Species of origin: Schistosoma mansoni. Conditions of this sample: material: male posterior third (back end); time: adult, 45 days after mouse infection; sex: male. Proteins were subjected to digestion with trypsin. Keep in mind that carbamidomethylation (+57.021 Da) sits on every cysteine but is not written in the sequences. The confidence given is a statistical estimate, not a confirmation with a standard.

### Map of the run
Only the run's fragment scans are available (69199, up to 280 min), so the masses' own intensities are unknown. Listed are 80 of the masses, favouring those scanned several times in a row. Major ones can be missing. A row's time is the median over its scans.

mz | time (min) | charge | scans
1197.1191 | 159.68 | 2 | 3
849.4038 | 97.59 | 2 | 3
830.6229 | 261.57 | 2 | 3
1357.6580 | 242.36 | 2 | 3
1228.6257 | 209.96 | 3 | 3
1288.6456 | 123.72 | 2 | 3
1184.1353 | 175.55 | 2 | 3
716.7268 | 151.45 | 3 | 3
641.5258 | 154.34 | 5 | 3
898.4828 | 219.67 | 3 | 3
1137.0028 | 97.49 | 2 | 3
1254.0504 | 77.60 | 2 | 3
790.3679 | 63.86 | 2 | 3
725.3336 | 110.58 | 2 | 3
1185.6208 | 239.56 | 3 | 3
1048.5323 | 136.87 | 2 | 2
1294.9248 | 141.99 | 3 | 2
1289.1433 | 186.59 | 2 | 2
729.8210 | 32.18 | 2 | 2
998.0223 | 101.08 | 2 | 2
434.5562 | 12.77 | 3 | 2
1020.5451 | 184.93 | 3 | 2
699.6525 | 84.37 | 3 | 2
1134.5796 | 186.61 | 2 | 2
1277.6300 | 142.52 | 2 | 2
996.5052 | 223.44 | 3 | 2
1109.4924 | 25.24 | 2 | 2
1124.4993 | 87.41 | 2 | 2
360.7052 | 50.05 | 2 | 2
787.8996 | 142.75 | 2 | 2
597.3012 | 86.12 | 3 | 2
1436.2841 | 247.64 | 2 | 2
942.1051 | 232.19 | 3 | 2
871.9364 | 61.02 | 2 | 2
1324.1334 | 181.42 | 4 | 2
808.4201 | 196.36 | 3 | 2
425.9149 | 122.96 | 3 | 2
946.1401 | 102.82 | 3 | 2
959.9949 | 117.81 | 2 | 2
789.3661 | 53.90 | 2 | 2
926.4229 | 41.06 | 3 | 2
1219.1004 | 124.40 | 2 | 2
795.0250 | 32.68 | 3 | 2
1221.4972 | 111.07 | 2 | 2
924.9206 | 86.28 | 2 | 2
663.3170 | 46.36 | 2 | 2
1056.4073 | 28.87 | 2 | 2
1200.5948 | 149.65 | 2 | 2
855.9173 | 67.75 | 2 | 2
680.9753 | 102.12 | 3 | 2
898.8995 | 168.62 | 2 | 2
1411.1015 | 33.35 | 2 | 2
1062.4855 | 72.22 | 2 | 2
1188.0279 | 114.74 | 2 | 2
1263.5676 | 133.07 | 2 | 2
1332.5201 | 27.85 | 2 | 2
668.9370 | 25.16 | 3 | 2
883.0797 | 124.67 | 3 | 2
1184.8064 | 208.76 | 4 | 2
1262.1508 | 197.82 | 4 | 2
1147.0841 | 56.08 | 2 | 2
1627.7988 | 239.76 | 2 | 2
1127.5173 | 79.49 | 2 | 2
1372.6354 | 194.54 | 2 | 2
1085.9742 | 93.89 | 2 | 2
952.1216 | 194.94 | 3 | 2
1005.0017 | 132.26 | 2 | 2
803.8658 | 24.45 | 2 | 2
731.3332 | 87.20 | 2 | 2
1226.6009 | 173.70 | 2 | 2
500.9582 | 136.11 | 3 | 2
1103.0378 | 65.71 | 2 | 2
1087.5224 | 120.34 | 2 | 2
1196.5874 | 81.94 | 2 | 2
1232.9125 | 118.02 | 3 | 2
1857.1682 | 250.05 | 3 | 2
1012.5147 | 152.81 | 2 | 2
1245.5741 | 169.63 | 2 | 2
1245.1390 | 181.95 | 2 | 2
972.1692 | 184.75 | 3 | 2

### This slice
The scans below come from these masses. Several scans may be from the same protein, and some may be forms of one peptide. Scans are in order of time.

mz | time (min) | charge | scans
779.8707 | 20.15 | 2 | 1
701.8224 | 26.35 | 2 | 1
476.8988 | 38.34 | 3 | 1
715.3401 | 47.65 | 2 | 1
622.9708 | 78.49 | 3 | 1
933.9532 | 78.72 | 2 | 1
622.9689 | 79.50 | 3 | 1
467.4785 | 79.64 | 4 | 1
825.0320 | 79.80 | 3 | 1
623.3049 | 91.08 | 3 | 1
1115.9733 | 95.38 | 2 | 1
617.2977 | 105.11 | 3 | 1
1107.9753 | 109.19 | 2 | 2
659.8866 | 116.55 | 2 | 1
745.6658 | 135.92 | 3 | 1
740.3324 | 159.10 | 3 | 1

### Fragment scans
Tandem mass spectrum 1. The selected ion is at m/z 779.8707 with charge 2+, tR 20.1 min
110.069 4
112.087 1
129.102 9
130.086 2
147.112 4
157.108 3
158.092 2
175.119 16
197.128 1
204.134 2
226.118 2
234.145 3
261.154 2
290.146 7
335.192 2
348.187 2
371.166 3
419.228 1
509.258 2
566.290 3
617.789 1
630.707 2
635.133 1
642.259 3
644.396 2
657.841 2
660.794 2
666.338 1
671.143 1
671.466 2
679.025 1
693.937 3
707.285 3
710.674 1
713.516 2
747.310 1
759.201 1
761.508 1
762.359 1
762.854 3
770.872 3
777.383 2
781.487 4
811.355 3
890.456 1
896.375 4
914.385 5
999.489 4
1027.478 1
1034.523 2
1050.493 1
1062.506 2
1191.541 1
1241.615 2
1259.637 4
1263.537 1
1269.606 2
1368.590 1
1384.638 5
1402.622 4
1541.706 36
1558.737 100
Assignment: RQSHCTGSLLEDR (prob. 0.99)
Assignments: 110.069 imm(H), 112.087 imm(R-NH3), 157.108 y1-H2O, 158.092 y1-NH3, 175.119 y1, 290.146 y2, 509.258 b4, 770.872 precursor-H2O(2+), 890.456 y8, 896.375 b8-H2O, 914.385 b8, 1027.478 b9, 1050.493 y9, 1269.606 b11, 1384.638 b12, 1402.622 y12, 1558.737 precursor
Likely co-fragmented peptide: ANNPQGAKPNFASGGK/2 at m/z 779.39, with 147.112 y1, 204.134 y2, 261.154 y3, 348.187 y4, 419.228 y5, 566.290 y6

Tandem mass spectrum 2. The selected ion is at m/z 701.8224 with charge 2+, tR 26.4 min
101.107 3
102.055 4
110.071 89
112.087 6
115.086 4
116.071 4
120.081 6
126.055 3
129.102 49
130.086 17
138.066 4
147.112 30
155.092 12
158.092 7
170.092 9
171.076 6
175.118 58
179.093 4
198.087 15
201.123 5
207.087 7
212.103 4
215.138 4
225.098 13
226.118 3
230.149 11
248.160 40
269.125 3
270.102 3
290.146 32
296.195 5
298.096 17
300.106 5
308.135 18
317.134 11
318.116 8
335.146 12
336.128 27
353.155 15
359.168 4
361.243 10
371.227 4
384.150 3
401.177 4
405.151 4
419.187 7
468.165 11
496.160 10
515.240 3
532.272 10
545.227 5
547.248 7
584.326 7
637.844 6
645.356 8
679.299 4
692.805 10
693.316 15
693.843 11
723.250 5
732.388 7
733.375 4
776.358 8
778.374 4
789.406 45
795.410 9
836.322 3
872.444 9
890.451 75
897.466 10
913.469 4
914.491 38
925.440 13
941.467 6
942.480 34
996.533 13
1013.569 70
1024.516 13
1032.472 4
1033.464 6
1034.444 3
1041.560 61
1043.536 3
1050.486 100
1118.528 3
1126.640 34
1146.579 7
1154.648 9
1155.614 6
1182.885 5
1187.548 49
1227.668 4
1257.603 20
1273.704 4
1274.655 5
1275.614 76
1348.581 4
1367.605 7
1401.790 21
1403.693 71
Relative to scan 1, this peptide measures about 156.10 Da lighter. Shared peaks include that scan's y1, y2, y8 and y9. Moved by the same mass: scan 1's b4 to 353.155 (b3 here).
Assignment: QSHCTGSLLEDR (prob. 0.99)
Assignments: 102.055 imm(E), 110.071 imm(H), 112.087 imm(R-NH3), 158.092 y1-NH3, 175.118 y1, 198.087 b2-H2O, 290.146 y2, 335.146 b3-H2O, 336.128 b6(2+), 353.155 b3, 371.227 int GSLL, 401.177 y3-H2O, 419.187 y3, 496.160 b4-NH3, 515.240 y4-NH3, 532.272 y4, 645.356 y5, 692.805 precursor-H2O(2+), 693.316 precursor-NH3(2+), 732.388 y6, 789.406 y7, 872.444 y8-H2O, 890.451 y8, 1032.472 y9-H2O, 1033.464 y9-NH3, 1050.486 y9, 1187.548 y10

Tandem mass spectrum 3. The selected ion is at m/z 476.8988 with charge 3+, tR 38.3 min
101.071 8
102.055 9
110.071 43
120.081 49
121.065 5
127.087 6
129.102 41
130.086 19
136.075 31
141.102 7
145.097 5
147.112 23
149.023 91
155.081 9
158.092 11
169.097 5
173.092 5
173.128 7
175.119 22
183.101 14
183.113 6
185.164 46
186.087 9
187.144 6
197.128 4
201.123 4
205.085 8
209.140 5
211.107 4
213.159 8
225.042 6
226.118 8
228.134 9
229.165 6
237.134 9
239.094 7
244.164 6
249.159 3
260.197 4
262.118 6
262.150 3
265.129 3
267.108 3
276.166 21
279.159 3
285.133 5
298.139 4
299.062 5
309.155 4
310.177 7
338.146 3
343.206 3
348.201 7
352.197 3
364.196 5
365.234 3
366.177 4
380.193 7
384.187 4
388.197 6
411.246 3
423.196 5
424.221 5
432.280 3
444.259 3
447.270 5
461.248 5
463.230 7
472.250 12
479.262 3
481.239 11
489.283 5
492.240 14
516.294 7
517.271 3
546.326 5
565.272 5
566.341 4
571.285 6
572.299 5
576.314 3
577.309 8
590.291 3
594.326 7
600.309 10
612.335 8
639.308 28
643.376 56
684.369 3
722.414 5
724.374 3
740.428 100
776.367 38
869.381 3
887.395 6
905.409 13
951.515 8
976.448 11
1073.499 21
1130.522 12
Assignment: INAGPAEHFSETR (prob. 0.99)
Assignments: 102.055 imm(E), 110.071 imm(H), 120.081 imm(F), 158.092 y1-NH3, 175.119 y1, 211.107 b2-NH3, 226.118 int AGP, 228.134 b2, 276.166 y2, 298.139 int PAE, 338.146 int AEH, 492.240 y4, 639.308 y5, 776.367 y6, 887.395 y7-H2O, 905.409 y7, 976.448 y8, 1073.499 y9, 1130.522 y10
Likely co-fragmented peptide: VIPPNATLK/2 at m/z 476.79, with 147.112 y1, 213.159 b2, 260.197 y2, 432.280 y4, 546.326 y5, 643.376 y6, 740.428 y7

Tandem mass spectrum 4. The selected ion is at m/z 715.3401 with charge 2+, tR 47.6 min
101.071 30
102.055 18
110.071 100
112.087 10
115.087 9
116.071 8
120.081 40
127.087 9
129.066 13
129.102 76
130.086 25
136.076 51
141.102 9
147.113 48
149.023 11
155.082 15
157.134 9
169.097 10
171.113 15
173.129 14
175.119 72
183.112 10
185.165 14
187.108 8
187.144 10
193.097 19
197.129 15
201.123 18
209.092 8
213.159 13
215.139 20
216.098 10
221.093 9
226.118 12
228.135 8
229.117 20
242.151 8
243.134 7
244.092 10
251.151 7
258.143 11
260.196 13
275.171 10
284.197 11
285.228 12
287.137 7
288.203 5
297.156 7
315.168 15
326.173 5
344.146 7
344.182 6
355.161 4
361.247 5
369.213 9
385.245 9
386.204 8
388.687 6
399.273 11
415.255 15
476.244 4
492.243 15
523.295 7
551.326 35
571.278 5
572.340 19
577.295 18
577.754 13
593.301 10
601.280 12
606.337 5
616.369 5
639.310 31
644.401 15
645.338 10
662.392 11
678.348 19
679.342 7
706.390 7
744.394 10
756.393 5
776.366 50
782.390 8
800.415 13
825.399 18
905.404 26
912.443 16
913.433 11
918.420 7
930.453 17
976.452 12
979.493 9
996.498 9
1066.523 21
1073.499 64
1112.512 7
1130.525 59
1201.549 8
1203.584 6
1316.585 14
Relative to scan 3, this peptide measures about 0.99 Da heavier. The peaks in common include scan 3's y1, y4, y5, y6, y7, y8, y9 and y10. Moved by the same mass: that scan's b2 to 229.117.
Assignment: IN(deam)AGPAEHFSETR (prob. 0.99)
Assignments: 102.055 imm(E), 110.071 imm(H), 112.087 imm(R-NH3), 120.081 imm(F), 175.119 y1, 201.123 a2, 226.118 int AGP, 229.117 b2, 244.092 int N(deam)AG, 297.156 int AGPA, 355.161 int GPAE, 388.687 y6(2+), 492.243 y4, 577.754 b11(2+), 601.280 y11(2+), 639.310 y5, 776.366 y6, 905.404 y7, 976.452 y8, 1073.499 y9, 1112.512 y10-H2O, 1130.525 y10, 1201.549 y11, 1316.585 y12

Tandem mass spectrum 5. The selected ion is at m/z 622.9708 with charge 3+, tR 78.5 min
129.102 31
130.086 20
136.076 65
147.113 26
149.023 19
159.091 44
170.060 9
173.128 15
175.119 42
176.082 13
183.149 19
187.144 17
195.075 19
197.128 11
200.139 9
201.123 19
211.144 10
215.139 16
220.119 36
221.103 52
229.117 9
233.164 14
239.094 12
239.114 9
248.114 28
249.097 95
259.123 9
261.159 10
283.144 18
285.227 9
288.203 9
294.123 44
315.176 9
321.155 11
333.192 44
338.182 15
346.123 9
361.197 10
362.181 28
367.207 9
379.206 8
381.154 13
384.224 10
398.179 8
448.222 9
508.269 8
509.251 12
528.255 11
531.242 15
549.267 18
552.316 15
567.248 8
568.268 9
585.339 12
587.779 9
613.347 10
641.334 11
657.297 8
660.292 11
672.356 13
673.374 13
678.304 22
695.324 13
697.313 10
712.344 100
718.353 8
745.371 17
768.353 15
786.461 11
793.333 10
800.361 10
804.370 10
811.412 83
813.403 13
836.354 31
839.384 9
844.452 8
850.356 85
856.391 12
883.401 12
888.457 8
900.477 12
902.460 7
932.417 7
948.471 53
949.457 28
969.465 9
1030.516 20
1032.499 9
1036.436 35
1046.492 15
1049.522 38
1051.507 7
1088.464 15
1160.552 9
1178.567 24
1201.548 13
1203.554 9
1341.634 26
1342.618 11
Assignment: QHLFYETHVCTIYR (prob. 0.99)
Assignments: 136.076 imm(Y), 175.119 y1, 248.114 b2-H2O, 249.097 b2-NH3, 321.155 y2-NH3, 338.182 y2, 361.197 b3-H2O, 362.181 b3-NH3, 379.206 b3, 508.269 b4-H2O, 509.251 b4-NH3, 552.316 y4, 695.324 y5-NH3, 712.344 y5, 800.361 b6-H2O, 811.412 y6, 948.471 y7, 1032.499 y8-NH3, 1049.522 y8, 1160.552 y9-H2O, 1178.567 y9, 1341.634 y10

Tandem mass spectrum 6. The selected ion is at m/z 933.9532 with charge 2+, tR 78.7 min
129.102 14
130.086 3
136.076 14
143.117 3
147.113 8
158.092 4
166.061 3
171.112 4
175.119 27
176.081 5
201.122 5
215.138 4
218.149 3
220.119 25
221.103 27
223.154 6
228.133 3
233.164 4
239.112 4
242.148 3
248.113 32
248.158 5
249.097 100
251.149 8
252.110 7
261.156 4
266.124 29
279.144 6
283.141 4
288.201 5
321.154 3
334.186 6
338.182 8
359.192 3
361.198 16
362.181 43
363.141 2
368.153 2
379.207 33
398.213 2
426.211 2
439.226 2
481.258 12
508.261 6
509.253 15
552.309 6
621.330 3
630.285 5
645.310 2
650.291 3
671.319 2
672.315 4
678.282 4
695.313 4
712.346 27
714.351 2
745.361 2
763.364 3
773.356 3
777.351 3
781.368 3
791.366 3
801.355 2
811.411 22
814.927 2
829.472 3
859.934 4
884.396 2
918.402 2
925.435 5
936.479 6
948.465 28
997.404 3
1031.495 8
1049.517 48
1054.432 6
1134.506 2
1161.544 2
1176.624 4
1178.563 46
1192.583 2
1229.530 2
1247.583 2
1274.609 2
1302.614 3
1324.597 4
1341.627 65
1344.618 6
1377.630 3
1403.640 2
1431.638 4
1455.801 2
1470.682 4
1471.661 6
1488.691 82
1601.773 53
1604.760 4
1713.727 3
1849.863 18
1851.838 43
The same neutral mass as scan 5, at another charge and at about the same time. The peaks in common include scan 5's y2, y4, y5, y6, y7, y8, y9 and y10.
Assignment: QHLFYETHVCTIYR (prob. 0.99)
Assignments: 136.076 imm(Y), 158.092 y1-NH3, 175.119 y1, 215.138 int TI, 221.103 int TH-H2O, 223.154 int HL-CO, 239.112 int TH, 248.113 b2-H2O, 249.097 b2-NH3, 251.149 int HL, 266.124 b2, 321.154 y2-NH3, 338.182 y2, 361.198 b3-H2O, 362.181 b3-NH3, 368.153 int ETH, 379.207 b3, 508.261 b4-H2O, 509.253 b4-NH3, 552.309 y4, 671.319 y10(2+), 672.315 b5-NH3, 695.313 y5-NH3, 712.346 y5, 801.355 b6-NH3, 811.411 y6, 925.435 precursor-NH3(2+), 948.465 y7, 1049.517 y8, 1161.544 y9-NH3, 1178.563 y9, 1324.597 y10-NH3, 1341.627 y10, 1470.682 y11-H2O, 1471.661 y11-NH3, 1488.691 y11, 1601.773 y12

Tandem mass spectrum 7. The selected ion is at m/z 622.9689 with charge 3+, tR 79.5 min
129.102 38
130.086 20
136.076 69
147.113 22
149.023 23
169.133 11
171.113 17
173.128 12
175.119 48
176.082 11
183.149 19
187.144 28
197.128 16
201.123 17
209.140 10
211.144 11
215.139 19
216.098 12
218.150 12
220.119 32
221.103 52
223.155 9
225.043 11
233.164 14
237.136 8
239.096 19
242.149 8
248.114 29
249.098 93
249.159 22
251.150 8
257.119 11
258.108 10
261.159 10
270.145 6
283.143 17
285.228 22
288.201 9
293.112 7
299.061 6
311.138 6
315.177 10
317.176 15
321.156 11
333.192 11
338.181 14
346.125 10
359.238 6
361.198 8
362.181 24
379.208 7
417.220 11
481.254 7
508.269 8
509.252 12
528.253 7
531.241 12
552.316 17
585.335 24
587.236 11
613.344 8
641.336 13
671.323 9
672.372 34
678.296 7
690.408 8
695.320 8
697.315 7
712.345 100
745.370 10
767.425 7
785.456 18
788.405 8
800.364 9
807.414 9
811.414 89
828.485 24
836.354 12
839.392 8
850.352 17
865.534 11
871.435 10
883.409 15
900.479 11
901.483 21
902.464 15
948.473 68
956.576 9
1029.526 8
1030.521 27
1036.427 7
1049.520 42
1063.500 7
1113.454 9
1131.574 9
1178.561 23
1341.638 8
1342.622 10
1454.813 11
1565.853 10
The same precursor as scan 5. Recurring here: that scan's y2, y4, y5, y6, y7, y8, y9 and y10.
Assignment: QHLFYETHVCTIYR (prob. 0.99)
Assignments: 136.076 imm(Y), 175.119 y1, 248.114 b2-H2O, 249.098 b2-NH3, 321.156 y2-NH3, 338.181 y2, 361.198 b3-H2O, 362.181 b3-NH3, 379.208 b3, 508.269 b4-H2O, 509.252 b4-NH3, 552.316 y4, 671.323 y10(2+), 695.320 y5-NH3, 712.345 y5, 800.364 b6-H2O, 811.414 y6, 948.473 y7, 1049.520 y8, 1178.561 y9, 1341.638 y10

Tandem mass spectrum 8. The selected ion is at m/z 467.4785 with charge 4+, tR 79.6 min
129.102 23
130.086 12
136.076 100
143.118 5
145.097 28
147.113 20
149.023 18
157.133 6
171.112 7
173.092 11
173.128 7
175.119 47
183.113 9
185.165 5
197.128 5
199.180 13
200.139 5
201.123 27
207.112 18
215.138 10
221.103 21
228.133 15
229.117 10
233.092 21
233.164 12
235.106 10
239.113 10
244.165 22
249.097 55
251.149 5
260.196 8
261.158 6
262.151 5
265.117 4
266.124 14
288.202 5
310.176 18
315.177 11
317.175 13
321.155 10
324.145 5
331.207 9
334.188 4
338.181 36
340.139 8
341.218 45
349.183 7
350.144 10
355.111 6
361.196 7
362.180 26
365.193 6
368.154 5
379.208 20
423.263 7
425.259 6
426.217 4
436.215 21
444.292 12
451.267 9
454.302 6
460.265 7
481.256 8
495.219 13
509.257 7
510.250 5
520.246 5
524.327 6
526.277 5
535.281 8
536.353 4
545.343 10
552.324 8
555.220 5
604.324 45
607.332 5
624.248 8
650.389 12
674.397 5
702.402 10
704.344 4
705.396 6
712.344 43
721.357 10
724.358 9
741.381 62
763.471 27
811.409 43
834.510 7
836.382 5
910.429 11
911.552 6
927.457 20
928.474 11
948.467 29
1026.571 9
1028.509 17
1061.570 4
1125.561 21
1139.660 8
Same neutral mass as scan 7, at another charge and at about the same time. Shared peaks include scan 7's b3, y1, y2, y5, y6 and y7.
Assignment: QHLFYETHVCTIYR (prob. 0.99)
Assignments: 136.076 imm(Y), 175.119 y1, 249.097 b2-NH3, 266.124 b2, 321.155 y2-NH3, 338.181 y2, 350.144 int ETH-H2O, 361.196 b3-H2O, 362.180 b3-NH3, 368.154 int ETH, 379.208 b3, 451.267 y3, 526.277 b4, 535.281 y4-NH3, 712.344 y5, 811.409 y6, 948.467 y7
Likely co-fragmented peptide: YNPTWHCIVGR/3 at m/z 468.23, with 331.207 y3, 444.292 y4, 604.324 y5, 741.381 y6, 927.457 y7, 1028.509 y8, 1125.561 y9

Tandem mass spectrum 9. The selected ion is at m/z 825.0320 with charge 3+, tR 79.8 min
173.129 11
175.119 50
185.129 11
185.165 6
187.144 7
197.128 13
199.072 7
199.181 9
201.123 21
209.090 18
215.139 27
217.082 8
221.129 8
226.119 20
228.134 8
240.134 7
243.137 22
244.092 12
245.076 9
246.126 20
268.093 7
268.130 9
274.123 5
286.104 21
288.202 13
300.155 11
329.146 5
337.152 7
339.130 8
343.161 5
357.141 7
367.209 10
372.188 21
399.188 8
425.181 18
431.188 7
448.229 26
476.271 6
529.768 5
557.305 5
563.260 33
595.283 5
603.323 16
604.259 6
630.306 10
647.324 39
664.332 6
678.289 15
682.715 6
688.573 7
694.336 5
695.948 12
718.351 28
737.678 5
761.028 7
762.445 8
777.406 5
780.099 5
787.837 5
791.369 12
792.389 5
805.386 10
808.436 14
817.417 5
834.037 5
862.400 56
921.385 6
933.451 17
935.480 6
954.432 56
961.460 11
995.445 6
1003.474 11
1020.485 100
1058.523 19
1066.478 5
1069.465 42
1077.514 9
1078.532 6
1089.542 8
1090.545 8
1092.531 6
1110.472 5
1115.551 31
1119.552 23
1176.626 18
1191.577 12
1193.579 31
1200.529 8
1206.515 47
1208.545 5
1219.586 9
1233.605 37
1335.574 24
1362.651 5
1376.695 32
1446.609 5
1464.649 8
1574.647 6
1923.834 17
Assignment: NKEIM(ox)SYQQEHDYIDDCLR (prob. 0.99)
Assignments: 175.119 y1, 226.119 b2-NH3, 243.137 b4(2+), 288.202 y2, 372.188 b3, 448.229 y3, 563.260 y4, 678.289 y5, 787.837 y12-NH3(2+), 791.369 y6, 921.385 y14(2+), 954.432 y7, 1069.465 y8, 1206.515 y9, 1335.574 y10, 1446.609 y11-NH3, 1574.647 y12-NH3

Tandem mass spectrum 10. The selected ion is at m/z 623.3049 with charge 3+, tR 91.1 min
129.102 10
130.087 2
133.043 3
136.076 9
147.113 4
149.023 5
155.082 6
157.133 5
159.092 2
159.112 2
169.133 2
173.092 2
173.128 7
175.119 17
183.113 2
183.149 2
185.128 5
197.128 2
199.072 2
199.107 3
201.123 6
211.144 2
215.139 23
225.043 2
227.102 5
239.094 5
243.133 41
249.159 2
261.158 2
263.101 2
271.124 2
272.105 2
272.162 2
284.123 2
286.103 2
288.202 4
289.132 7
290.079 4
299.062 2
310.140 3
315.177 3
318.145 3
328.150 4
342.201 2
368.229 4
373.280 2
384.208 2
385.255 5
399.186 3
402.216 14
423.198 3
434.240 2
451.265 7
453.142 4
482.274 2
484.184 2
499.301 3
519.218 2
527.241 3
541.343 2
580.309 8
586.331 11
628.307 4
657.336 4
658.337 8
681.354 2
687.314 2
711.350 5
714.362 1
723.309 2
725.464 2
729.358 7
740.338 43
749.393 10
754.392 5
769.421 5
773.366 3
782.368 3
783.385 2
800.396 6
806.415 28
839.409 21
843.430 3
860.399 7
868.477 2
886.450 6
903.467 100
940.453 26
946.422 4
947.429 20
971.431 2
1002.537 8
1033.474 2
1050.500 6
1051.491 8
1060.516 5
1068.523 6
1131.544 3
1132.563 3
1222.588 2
Assignment: CKIPETAQTVCEYIR (prob. 0.99)
Assignments: 133.043 a1, 136.076 imm(Y), 175.119 y1, 271.124 b2-H2O, 272.105 b2-NH3, 288.202 y2, 289.132 b2, 310.140 int PET-H2O, 328.150 int PET, 384.208 b3-H2O, 399.186 int PETA, 402.216 b3, 434.240 y3-NH3, 451.265 y3, 453.142 int CEY, 580.309 y4, 628.307 b5, 711.350 b6-H2O, 723.309 y5-NH3, 729.358 b6, 740.338 y5, 800.396 b7, 839.409 y6, 940.453 y7, 1050.500 y8-H2O, 1051.491 y8-NH3, 1222.588 y10-H2O
Likely co-fragmented peptide: LEVPGYSNPIR/2 at m/z 622.84, with 243.133 b2, 342.201 b3, 385.255 y3, 499.301 y4, 586.331 y5, 749.393 y6, 806.415 y7, 903.467 y8, 1002.537 y9

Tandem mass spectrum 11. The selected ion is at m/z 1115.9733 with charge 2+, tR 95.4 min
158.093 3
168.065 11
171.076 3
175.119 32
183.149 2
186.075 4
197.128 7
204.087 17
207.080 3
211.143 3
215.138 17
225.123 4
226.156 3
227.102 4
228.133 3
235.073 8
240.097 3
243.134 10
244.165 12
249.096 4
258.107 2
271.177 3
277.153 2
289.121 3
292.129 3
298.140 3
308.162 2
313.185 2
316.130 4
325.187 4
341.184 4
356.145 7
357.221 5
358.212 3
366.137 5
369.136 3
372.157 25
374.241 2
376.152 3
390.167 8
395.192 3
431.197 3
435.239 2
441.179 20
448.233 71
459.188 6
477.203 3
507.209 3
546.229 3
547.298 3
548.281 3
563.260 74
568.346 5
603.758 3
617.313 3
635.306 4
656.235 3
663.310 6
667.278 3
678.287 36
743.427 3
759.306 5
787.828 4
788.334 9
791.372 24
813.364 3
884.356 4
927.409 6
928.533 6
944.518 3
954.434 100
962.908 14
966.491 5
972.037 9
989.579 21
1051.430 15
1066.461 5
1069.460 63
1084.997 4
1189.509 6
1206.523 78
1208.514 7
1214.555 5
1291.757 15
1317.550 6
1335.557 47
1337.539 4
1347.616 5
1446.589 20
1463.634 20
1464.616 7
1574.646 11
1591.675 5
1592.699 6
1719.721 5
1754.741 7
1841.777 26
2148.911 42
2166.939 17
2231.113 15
Compared with scan 9, this peptide measures about 242.14 Da lighter. The peaks in common include scan 9's y3, y4, y5, y6, y7, y8, y9 and y10.
Assignment: EIM(ox)SYQQEHDYIDDCLR (prob. 0.99)
Assignments: 158.093 y1-NH3, 175.119 y1, 207.080 int M(ox)S-CO, 215.138 a2, 225.123 b2-H2O, 235.073 int M(ox)S, 240.097 int QE-H2O, 243.134 b2, 258.107 int QE, 271.177 y2-NH3, 277.153 int YI, 292.129 int YQ, 372.157 b3-H2O, 390.167 b3, 448.233 y3, 459.188 b4-H2O, 477.203 b4, 507.209 int DYID, 546.229 y4-NH3, 563.260 y4, 603.758 y9(2+), 678.287 y5, 787.828 y12-NH3(2+), 791.372 y6, 954.434 y7, 1069.460 y8, 1206.523 y9, 1317.550 y10-H2O, 1335.557 y10, 1446.589 y11-NH3, 1463.634 y11, 1574.646 y12-NH3, 1591.675 y12, 1719.721 b14-CH4SO, 1754.741 y13, 1841.777 y14

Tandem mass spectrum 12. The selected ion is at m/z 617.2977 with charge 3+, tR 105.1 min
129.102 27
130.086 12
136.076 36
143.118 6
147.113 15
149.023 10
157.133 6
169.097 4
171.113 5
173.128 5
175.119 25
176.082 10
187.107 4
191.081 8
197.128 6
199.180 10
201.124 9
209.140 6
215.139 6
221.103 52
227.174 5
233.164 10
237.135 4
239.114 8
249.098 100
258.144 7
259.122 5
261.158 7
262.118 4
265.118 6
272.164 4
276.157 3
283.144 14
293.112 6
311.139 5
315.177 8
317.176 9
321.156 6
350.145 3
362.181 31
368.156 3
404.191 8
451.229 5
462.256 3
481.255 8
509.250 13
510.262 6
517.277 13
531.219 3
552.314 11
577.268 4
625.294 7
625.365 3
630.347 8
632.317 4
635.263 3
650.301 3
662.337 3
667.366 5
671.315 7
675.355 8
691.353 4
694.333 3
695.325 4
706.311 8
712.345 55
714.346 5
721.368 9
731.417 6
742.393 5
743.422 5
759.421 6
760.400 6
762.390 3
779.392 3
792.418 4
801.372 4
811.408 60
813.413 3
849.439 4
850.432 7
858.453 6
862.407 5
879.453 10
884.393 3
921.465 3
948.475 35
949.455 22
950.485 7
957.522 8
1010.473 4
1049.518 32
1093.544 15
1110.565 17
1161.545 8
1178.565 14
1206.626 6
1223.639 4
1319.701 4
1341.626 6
Compared with scan 7, the neutral mass is about 17.01 Da lighter. Shared peaks include scan 7's y4, y5, y6, y7, y8, y9, y10 and y10(2+).
Assignment: (pyro)-QHLFYETHVCTIYR (prob. 0.90)
Assignments: 136.076 imm(Y), 175.119 y1, 197.128 int TI-H2O, 209.140 int HV-CO, 215.139 int TI, 221.103 a2, 233.164 int LF-CO, 237.135 int HV, 239.114 int TH, 249.098 b2, 261.158 int LF, 265.118 int YE-CO, 283.144 int FY-CO, 293.112 int YE, 311.139 int FY, 321.156 y2-NH3, 350.145 int ETH-H2O, 362.181 b3, 368.156 int ETH, 481.255 a4, 509.250 b4, 531.219 int YETH, 552.314 y4, 671.315 y10(2+), 694.333 y5-H2O, 712.345 y5, 811.408 y6, 884.393 b7-H2O, 948.475 y7, 1049.518 y8, 1161.545 y9-NH3, 1178.565 y9, 1341.626 y10

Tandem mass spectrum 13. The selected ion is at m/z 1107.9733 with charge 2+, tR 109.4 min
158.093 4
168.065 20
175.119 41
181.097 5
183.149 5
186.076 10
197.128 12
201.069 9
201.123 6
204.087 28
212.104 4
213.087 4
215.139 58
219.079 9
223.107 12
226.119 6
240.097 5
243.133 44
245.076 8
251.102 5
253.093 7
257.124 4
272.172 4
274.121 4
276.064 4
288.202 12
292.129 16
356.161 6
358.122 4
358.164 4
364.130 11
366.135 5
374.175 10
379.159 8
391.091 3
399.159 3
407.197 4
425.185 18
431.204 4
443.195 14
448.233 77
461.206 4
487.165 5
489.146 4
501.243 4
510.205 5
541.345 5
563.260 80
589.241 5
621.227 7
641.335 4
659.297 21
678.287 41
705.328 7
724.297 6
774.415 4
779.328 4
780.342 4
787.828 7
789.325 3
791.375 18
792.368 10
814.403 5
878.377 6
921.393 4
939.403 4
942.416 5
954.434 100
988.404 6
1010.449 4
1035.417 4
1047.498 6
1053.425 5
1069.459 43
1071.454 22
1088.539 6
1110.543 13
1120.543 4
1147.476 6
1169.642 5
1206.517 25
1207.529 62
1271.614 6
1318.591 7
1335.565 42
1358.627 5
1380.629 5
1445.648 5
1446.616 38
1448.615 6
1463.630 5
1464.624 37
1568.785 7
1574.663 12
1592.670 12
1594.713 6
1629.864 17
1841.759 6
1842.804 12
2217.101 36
Relative to scan 11, the neutral mass is about 16.00 Da lighter. The peaks in common include scan 11's y5, y6, y7, y8, y9, y10, y11 and y14. Moved by the same mass: that scan's b3 to 374.175, b4 to 461.206.
Assignment: EIMSYQQEHDYIDDCLR (prob. 0.99)
Assignments: 158.093 y1-NH3, 175.119 y1, 201.069 int MS-H2O, 215.139 a2, 219.079 int MS, 223.107 int SY-CO, 243.133 b2, 251.102 int SY, 253.093 int HD, 257.124 int QQ, 274.121 int CL, 276.064 int DC, 288.202 y2, 292.129 int YQ, 356.161 b3-H2O, 374.175 b3, 379.159 int SYQ, 391.091 int DDC, 431.204 y3-NH3, 443.195 b4-H2O, 448.233 y3, 461.206 b4, 510.205 int MSYQ, 563.260 y4, 678.287 y5, 787.828 y12-NH3(2+), 791.375 y6, 921.393 y14(2+), 954.434 y7, 1069.459 y8, 1206.517 y9, 1335.565 y10, 1463.630 y11, 1574.663 y12-NH3, 1841.759 y14

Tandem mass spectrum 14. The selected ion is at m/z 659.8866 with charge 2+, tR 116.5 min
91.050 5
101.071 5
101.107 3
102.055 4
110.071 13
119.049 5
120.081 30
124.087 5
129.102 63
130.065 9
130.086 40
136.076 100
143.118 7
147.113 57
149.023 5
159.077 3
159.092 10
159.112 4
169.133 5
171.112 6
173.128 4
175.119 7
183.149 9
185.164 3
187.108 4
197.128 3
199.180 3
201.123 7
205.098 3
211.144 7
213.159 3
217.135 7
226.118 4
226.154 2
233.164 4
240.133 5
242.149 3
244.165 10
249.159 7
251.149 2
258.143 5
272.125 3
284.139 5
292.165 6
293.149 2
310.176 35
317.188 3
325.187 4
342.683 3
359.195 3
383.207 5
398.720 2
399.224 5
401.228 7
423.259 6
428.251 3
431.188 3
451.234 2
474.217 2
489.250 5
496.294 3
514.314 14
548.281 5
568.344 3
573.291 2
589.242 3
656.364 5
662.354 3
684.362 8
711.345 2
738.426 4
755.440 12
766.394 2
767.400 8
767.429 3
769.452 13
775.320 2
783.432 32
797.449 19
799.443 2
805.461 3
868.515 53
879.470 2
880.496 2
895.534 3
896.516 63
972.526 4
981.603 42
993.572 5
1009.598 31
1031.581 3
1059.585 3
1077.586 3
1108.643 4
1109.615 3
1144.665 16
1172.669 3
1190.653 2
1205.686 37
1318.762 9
Assignment: IPFRPWVLYK (prob. 0.99)
Assignments: 101.107 imm(K), 120.081 imm(F), 129.102 y1-H2O, 130.086 y1-NH3, 136.076 imm(Y), 147.113 y1, 159.092 imm(W), 183.149 a2, 185.164 int VL-CO, 211.144 b2, 213.159 int VL, 284.139 int PW, 292.165 y2-H2O, 293.149 y2-NH3, 310.176 y2, 383.207 int PWV, 399.224 b6(2+), 401.228 int PFR, 423.259 y3, 496.294 int PWVL, 514.314 b4, 684.362 int PFRPW, 769.452 a6, 783.432 int PFRPWV, 797.449 b6, 805.461 y6, 868.515 a7, 896.516 b7, 981.603 a8, 1009.598 b8, 1108.643 y8, 1144.665 a9, 1172.669 b9, 1205.686 y9, 1318.762 precursor

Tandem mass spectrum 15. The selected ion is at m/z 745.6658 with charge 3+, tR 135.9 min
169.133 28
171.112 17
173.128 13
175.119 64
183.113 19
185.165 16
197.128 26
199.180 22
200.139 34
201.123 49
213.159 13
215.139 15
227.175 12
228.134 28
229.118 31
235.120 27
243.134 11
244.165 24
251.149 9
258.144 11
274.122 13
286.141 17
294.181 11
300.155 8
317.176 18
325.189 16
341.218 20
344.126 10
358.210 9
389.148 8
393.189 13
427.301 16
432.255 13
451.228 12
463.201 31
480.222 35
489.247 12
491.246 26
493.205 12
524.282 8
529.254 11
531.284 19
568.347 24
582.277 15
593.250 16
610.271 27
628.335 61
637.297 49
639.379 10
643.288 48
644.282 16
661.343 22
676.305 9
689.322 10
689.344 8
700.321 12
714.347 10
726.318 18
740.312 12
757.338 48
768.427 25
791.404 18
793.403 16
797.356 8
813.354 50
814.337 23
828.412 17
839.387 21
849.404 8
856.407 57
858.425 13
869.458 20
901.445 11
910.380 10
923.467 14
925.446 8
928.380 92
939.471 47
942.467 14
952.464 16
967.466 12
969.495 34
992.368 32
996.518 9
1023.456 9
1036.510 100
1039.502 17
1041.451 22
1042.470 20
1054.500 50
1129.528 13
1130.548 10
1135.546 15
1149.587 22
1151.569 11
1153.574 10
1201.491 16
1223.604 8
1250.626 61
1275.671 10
Assignment: NNPHFFVLCIDSM(ox)YSSMR selected as M+1 (prob. 0.99)
Assignments: 175.119 y1, 389.148 int CID, 393.189 y3, 463.201 b4, 480.222 y4, 529.254 int PHFF, 582.277 a5, 593.250 b5-NH3, 610.271 b5, 643.288 y5, 726.318 y6-CH4SO, 740.312 b6-NH3, 757.338 b6, 813.354 y7-CH4SO, 828.412 a7, 839.387 b7-NH3, 856.407 b7, 928.380 y8-CH4SO, 952.464 b8-NH3, 969.495 b8, 992.368 y8, 1129.528 b9, 1201.491 y10-CH4SO

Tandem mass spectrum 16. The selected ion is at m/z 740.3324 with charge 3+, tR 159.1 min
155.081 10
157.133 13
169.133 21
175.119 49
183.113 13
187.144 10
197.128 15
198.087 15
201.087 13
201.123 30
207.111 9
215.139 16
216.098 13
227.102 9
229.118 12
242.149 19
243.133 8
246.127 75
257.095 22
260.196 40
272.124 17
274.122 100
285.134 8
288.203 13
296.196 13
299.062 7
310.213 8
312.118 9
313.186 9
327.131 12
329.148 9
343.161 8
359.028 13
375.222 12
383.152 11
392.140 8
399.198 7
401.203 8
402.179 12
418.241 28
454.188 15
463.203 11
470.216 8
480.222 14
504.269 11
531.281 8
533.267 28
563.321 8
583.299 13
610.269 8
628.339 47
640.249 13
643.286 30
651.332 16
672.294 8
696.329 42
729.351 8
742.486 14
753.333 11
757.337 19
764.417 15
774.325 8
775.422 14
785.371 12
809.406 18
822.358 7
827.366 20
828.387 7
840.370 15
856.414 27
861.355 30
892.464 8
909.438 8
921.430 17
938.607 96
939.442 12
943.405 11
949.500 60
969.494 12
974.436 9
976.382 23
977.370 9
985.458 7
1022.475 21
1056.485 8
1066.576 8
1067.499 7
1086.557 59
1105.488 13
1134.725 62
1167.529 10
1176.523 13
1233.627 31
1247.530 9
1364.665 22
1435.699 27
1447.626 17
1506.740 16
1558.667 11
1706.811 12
Assignment: NNPHFFVLCIDSMYSSMR selected as M+1 (prob. 0.90)
Assignments: 175.119 y1, 463.203 b4, 480.222 y4, 610.269 b5, 643.286 y5, 757.337 b6, 774.325 y6, 856.414 b7, 861.355 y7, 969.494 b8, 976.382 y8, 1558.667 b13-NH3

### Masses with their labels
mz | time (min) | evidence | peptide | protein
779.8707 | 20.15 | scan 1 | RQSHCTGSLLEDR | DUF3800 domain-containing protein (G4LX23)
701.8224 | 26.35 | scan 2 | QSHCTGSLLEDR | DUF3800 domain-containing protein (G4LX23)
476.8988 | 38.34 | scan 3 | INAGPAEHFSETR | DUF3800 domain-containing protein (G4LX23)
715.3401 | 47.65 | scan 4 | IN(deam)AGPAEHFSETR | DUF3800 domain-containing protein (G4LX23)
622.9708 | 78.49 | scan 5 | QHLFYETHVCTIYR | DUF3800 domain-containing protein (G4LX23)
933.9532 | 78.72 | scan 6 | QHLFYETHVCTIYR | DUF3800 domain-containing protein (G4LX23)
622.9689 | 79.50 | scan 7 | QHLFYETHVCTIYR | DUF3800 domain-containing protein (G4LX23)
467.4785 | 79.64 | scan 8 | QHLFYETHVCTIYR | DUF3800 domain-containing protein (G4LX23)
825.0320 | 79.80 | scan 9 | NKEIM(ox)SYQQEHDYIDDCLR | DUF3800 domain-containing protein (G4LX23)
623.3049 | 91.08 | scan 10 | CKIPETAQTVCEYIR | DUF3800 domain-containing protein (G4LX23)
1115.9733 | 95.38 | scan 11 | EIM(ox)SYQQEHDYIDDCLR | DUF3800 domain-containing protein (G4LX23)
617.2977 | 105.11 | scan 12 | (pyro)-QHLFYETHVCTIYR | DUF3800 domain-containing protein (G4LX23)
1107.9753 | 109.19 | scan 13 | EIMSYQQEHDYIDDCLR | DUF3800 domain-containing protein (G4LX23)
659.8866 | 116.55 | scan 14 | IPFRPWVLYK | DUF3800 domain-containing protein (G4LX23)
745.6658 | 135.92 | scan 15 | NNPHFFVLCIDSM(ox)YSSMR selected as M+1 | DUF3800 domain-containing protein (G4LX23)
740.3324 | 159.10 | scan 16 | NNPHFFVLCIDSMYSSMR selected as M+1 | DUF3800 domain-containing protein (G4LX23)

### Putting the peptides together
- Scans 1, 2, 3, 4, 5, 6, 7, 8, 9, 10, 11, 12, 13, 14, 15 and 16: 9 peptides of DUF3800 domain-containing protein (G4LX23). These scans cover residues 3-21, 27-53, 65-77, 89-98, 108-125 and 132-146 of its 300 residues.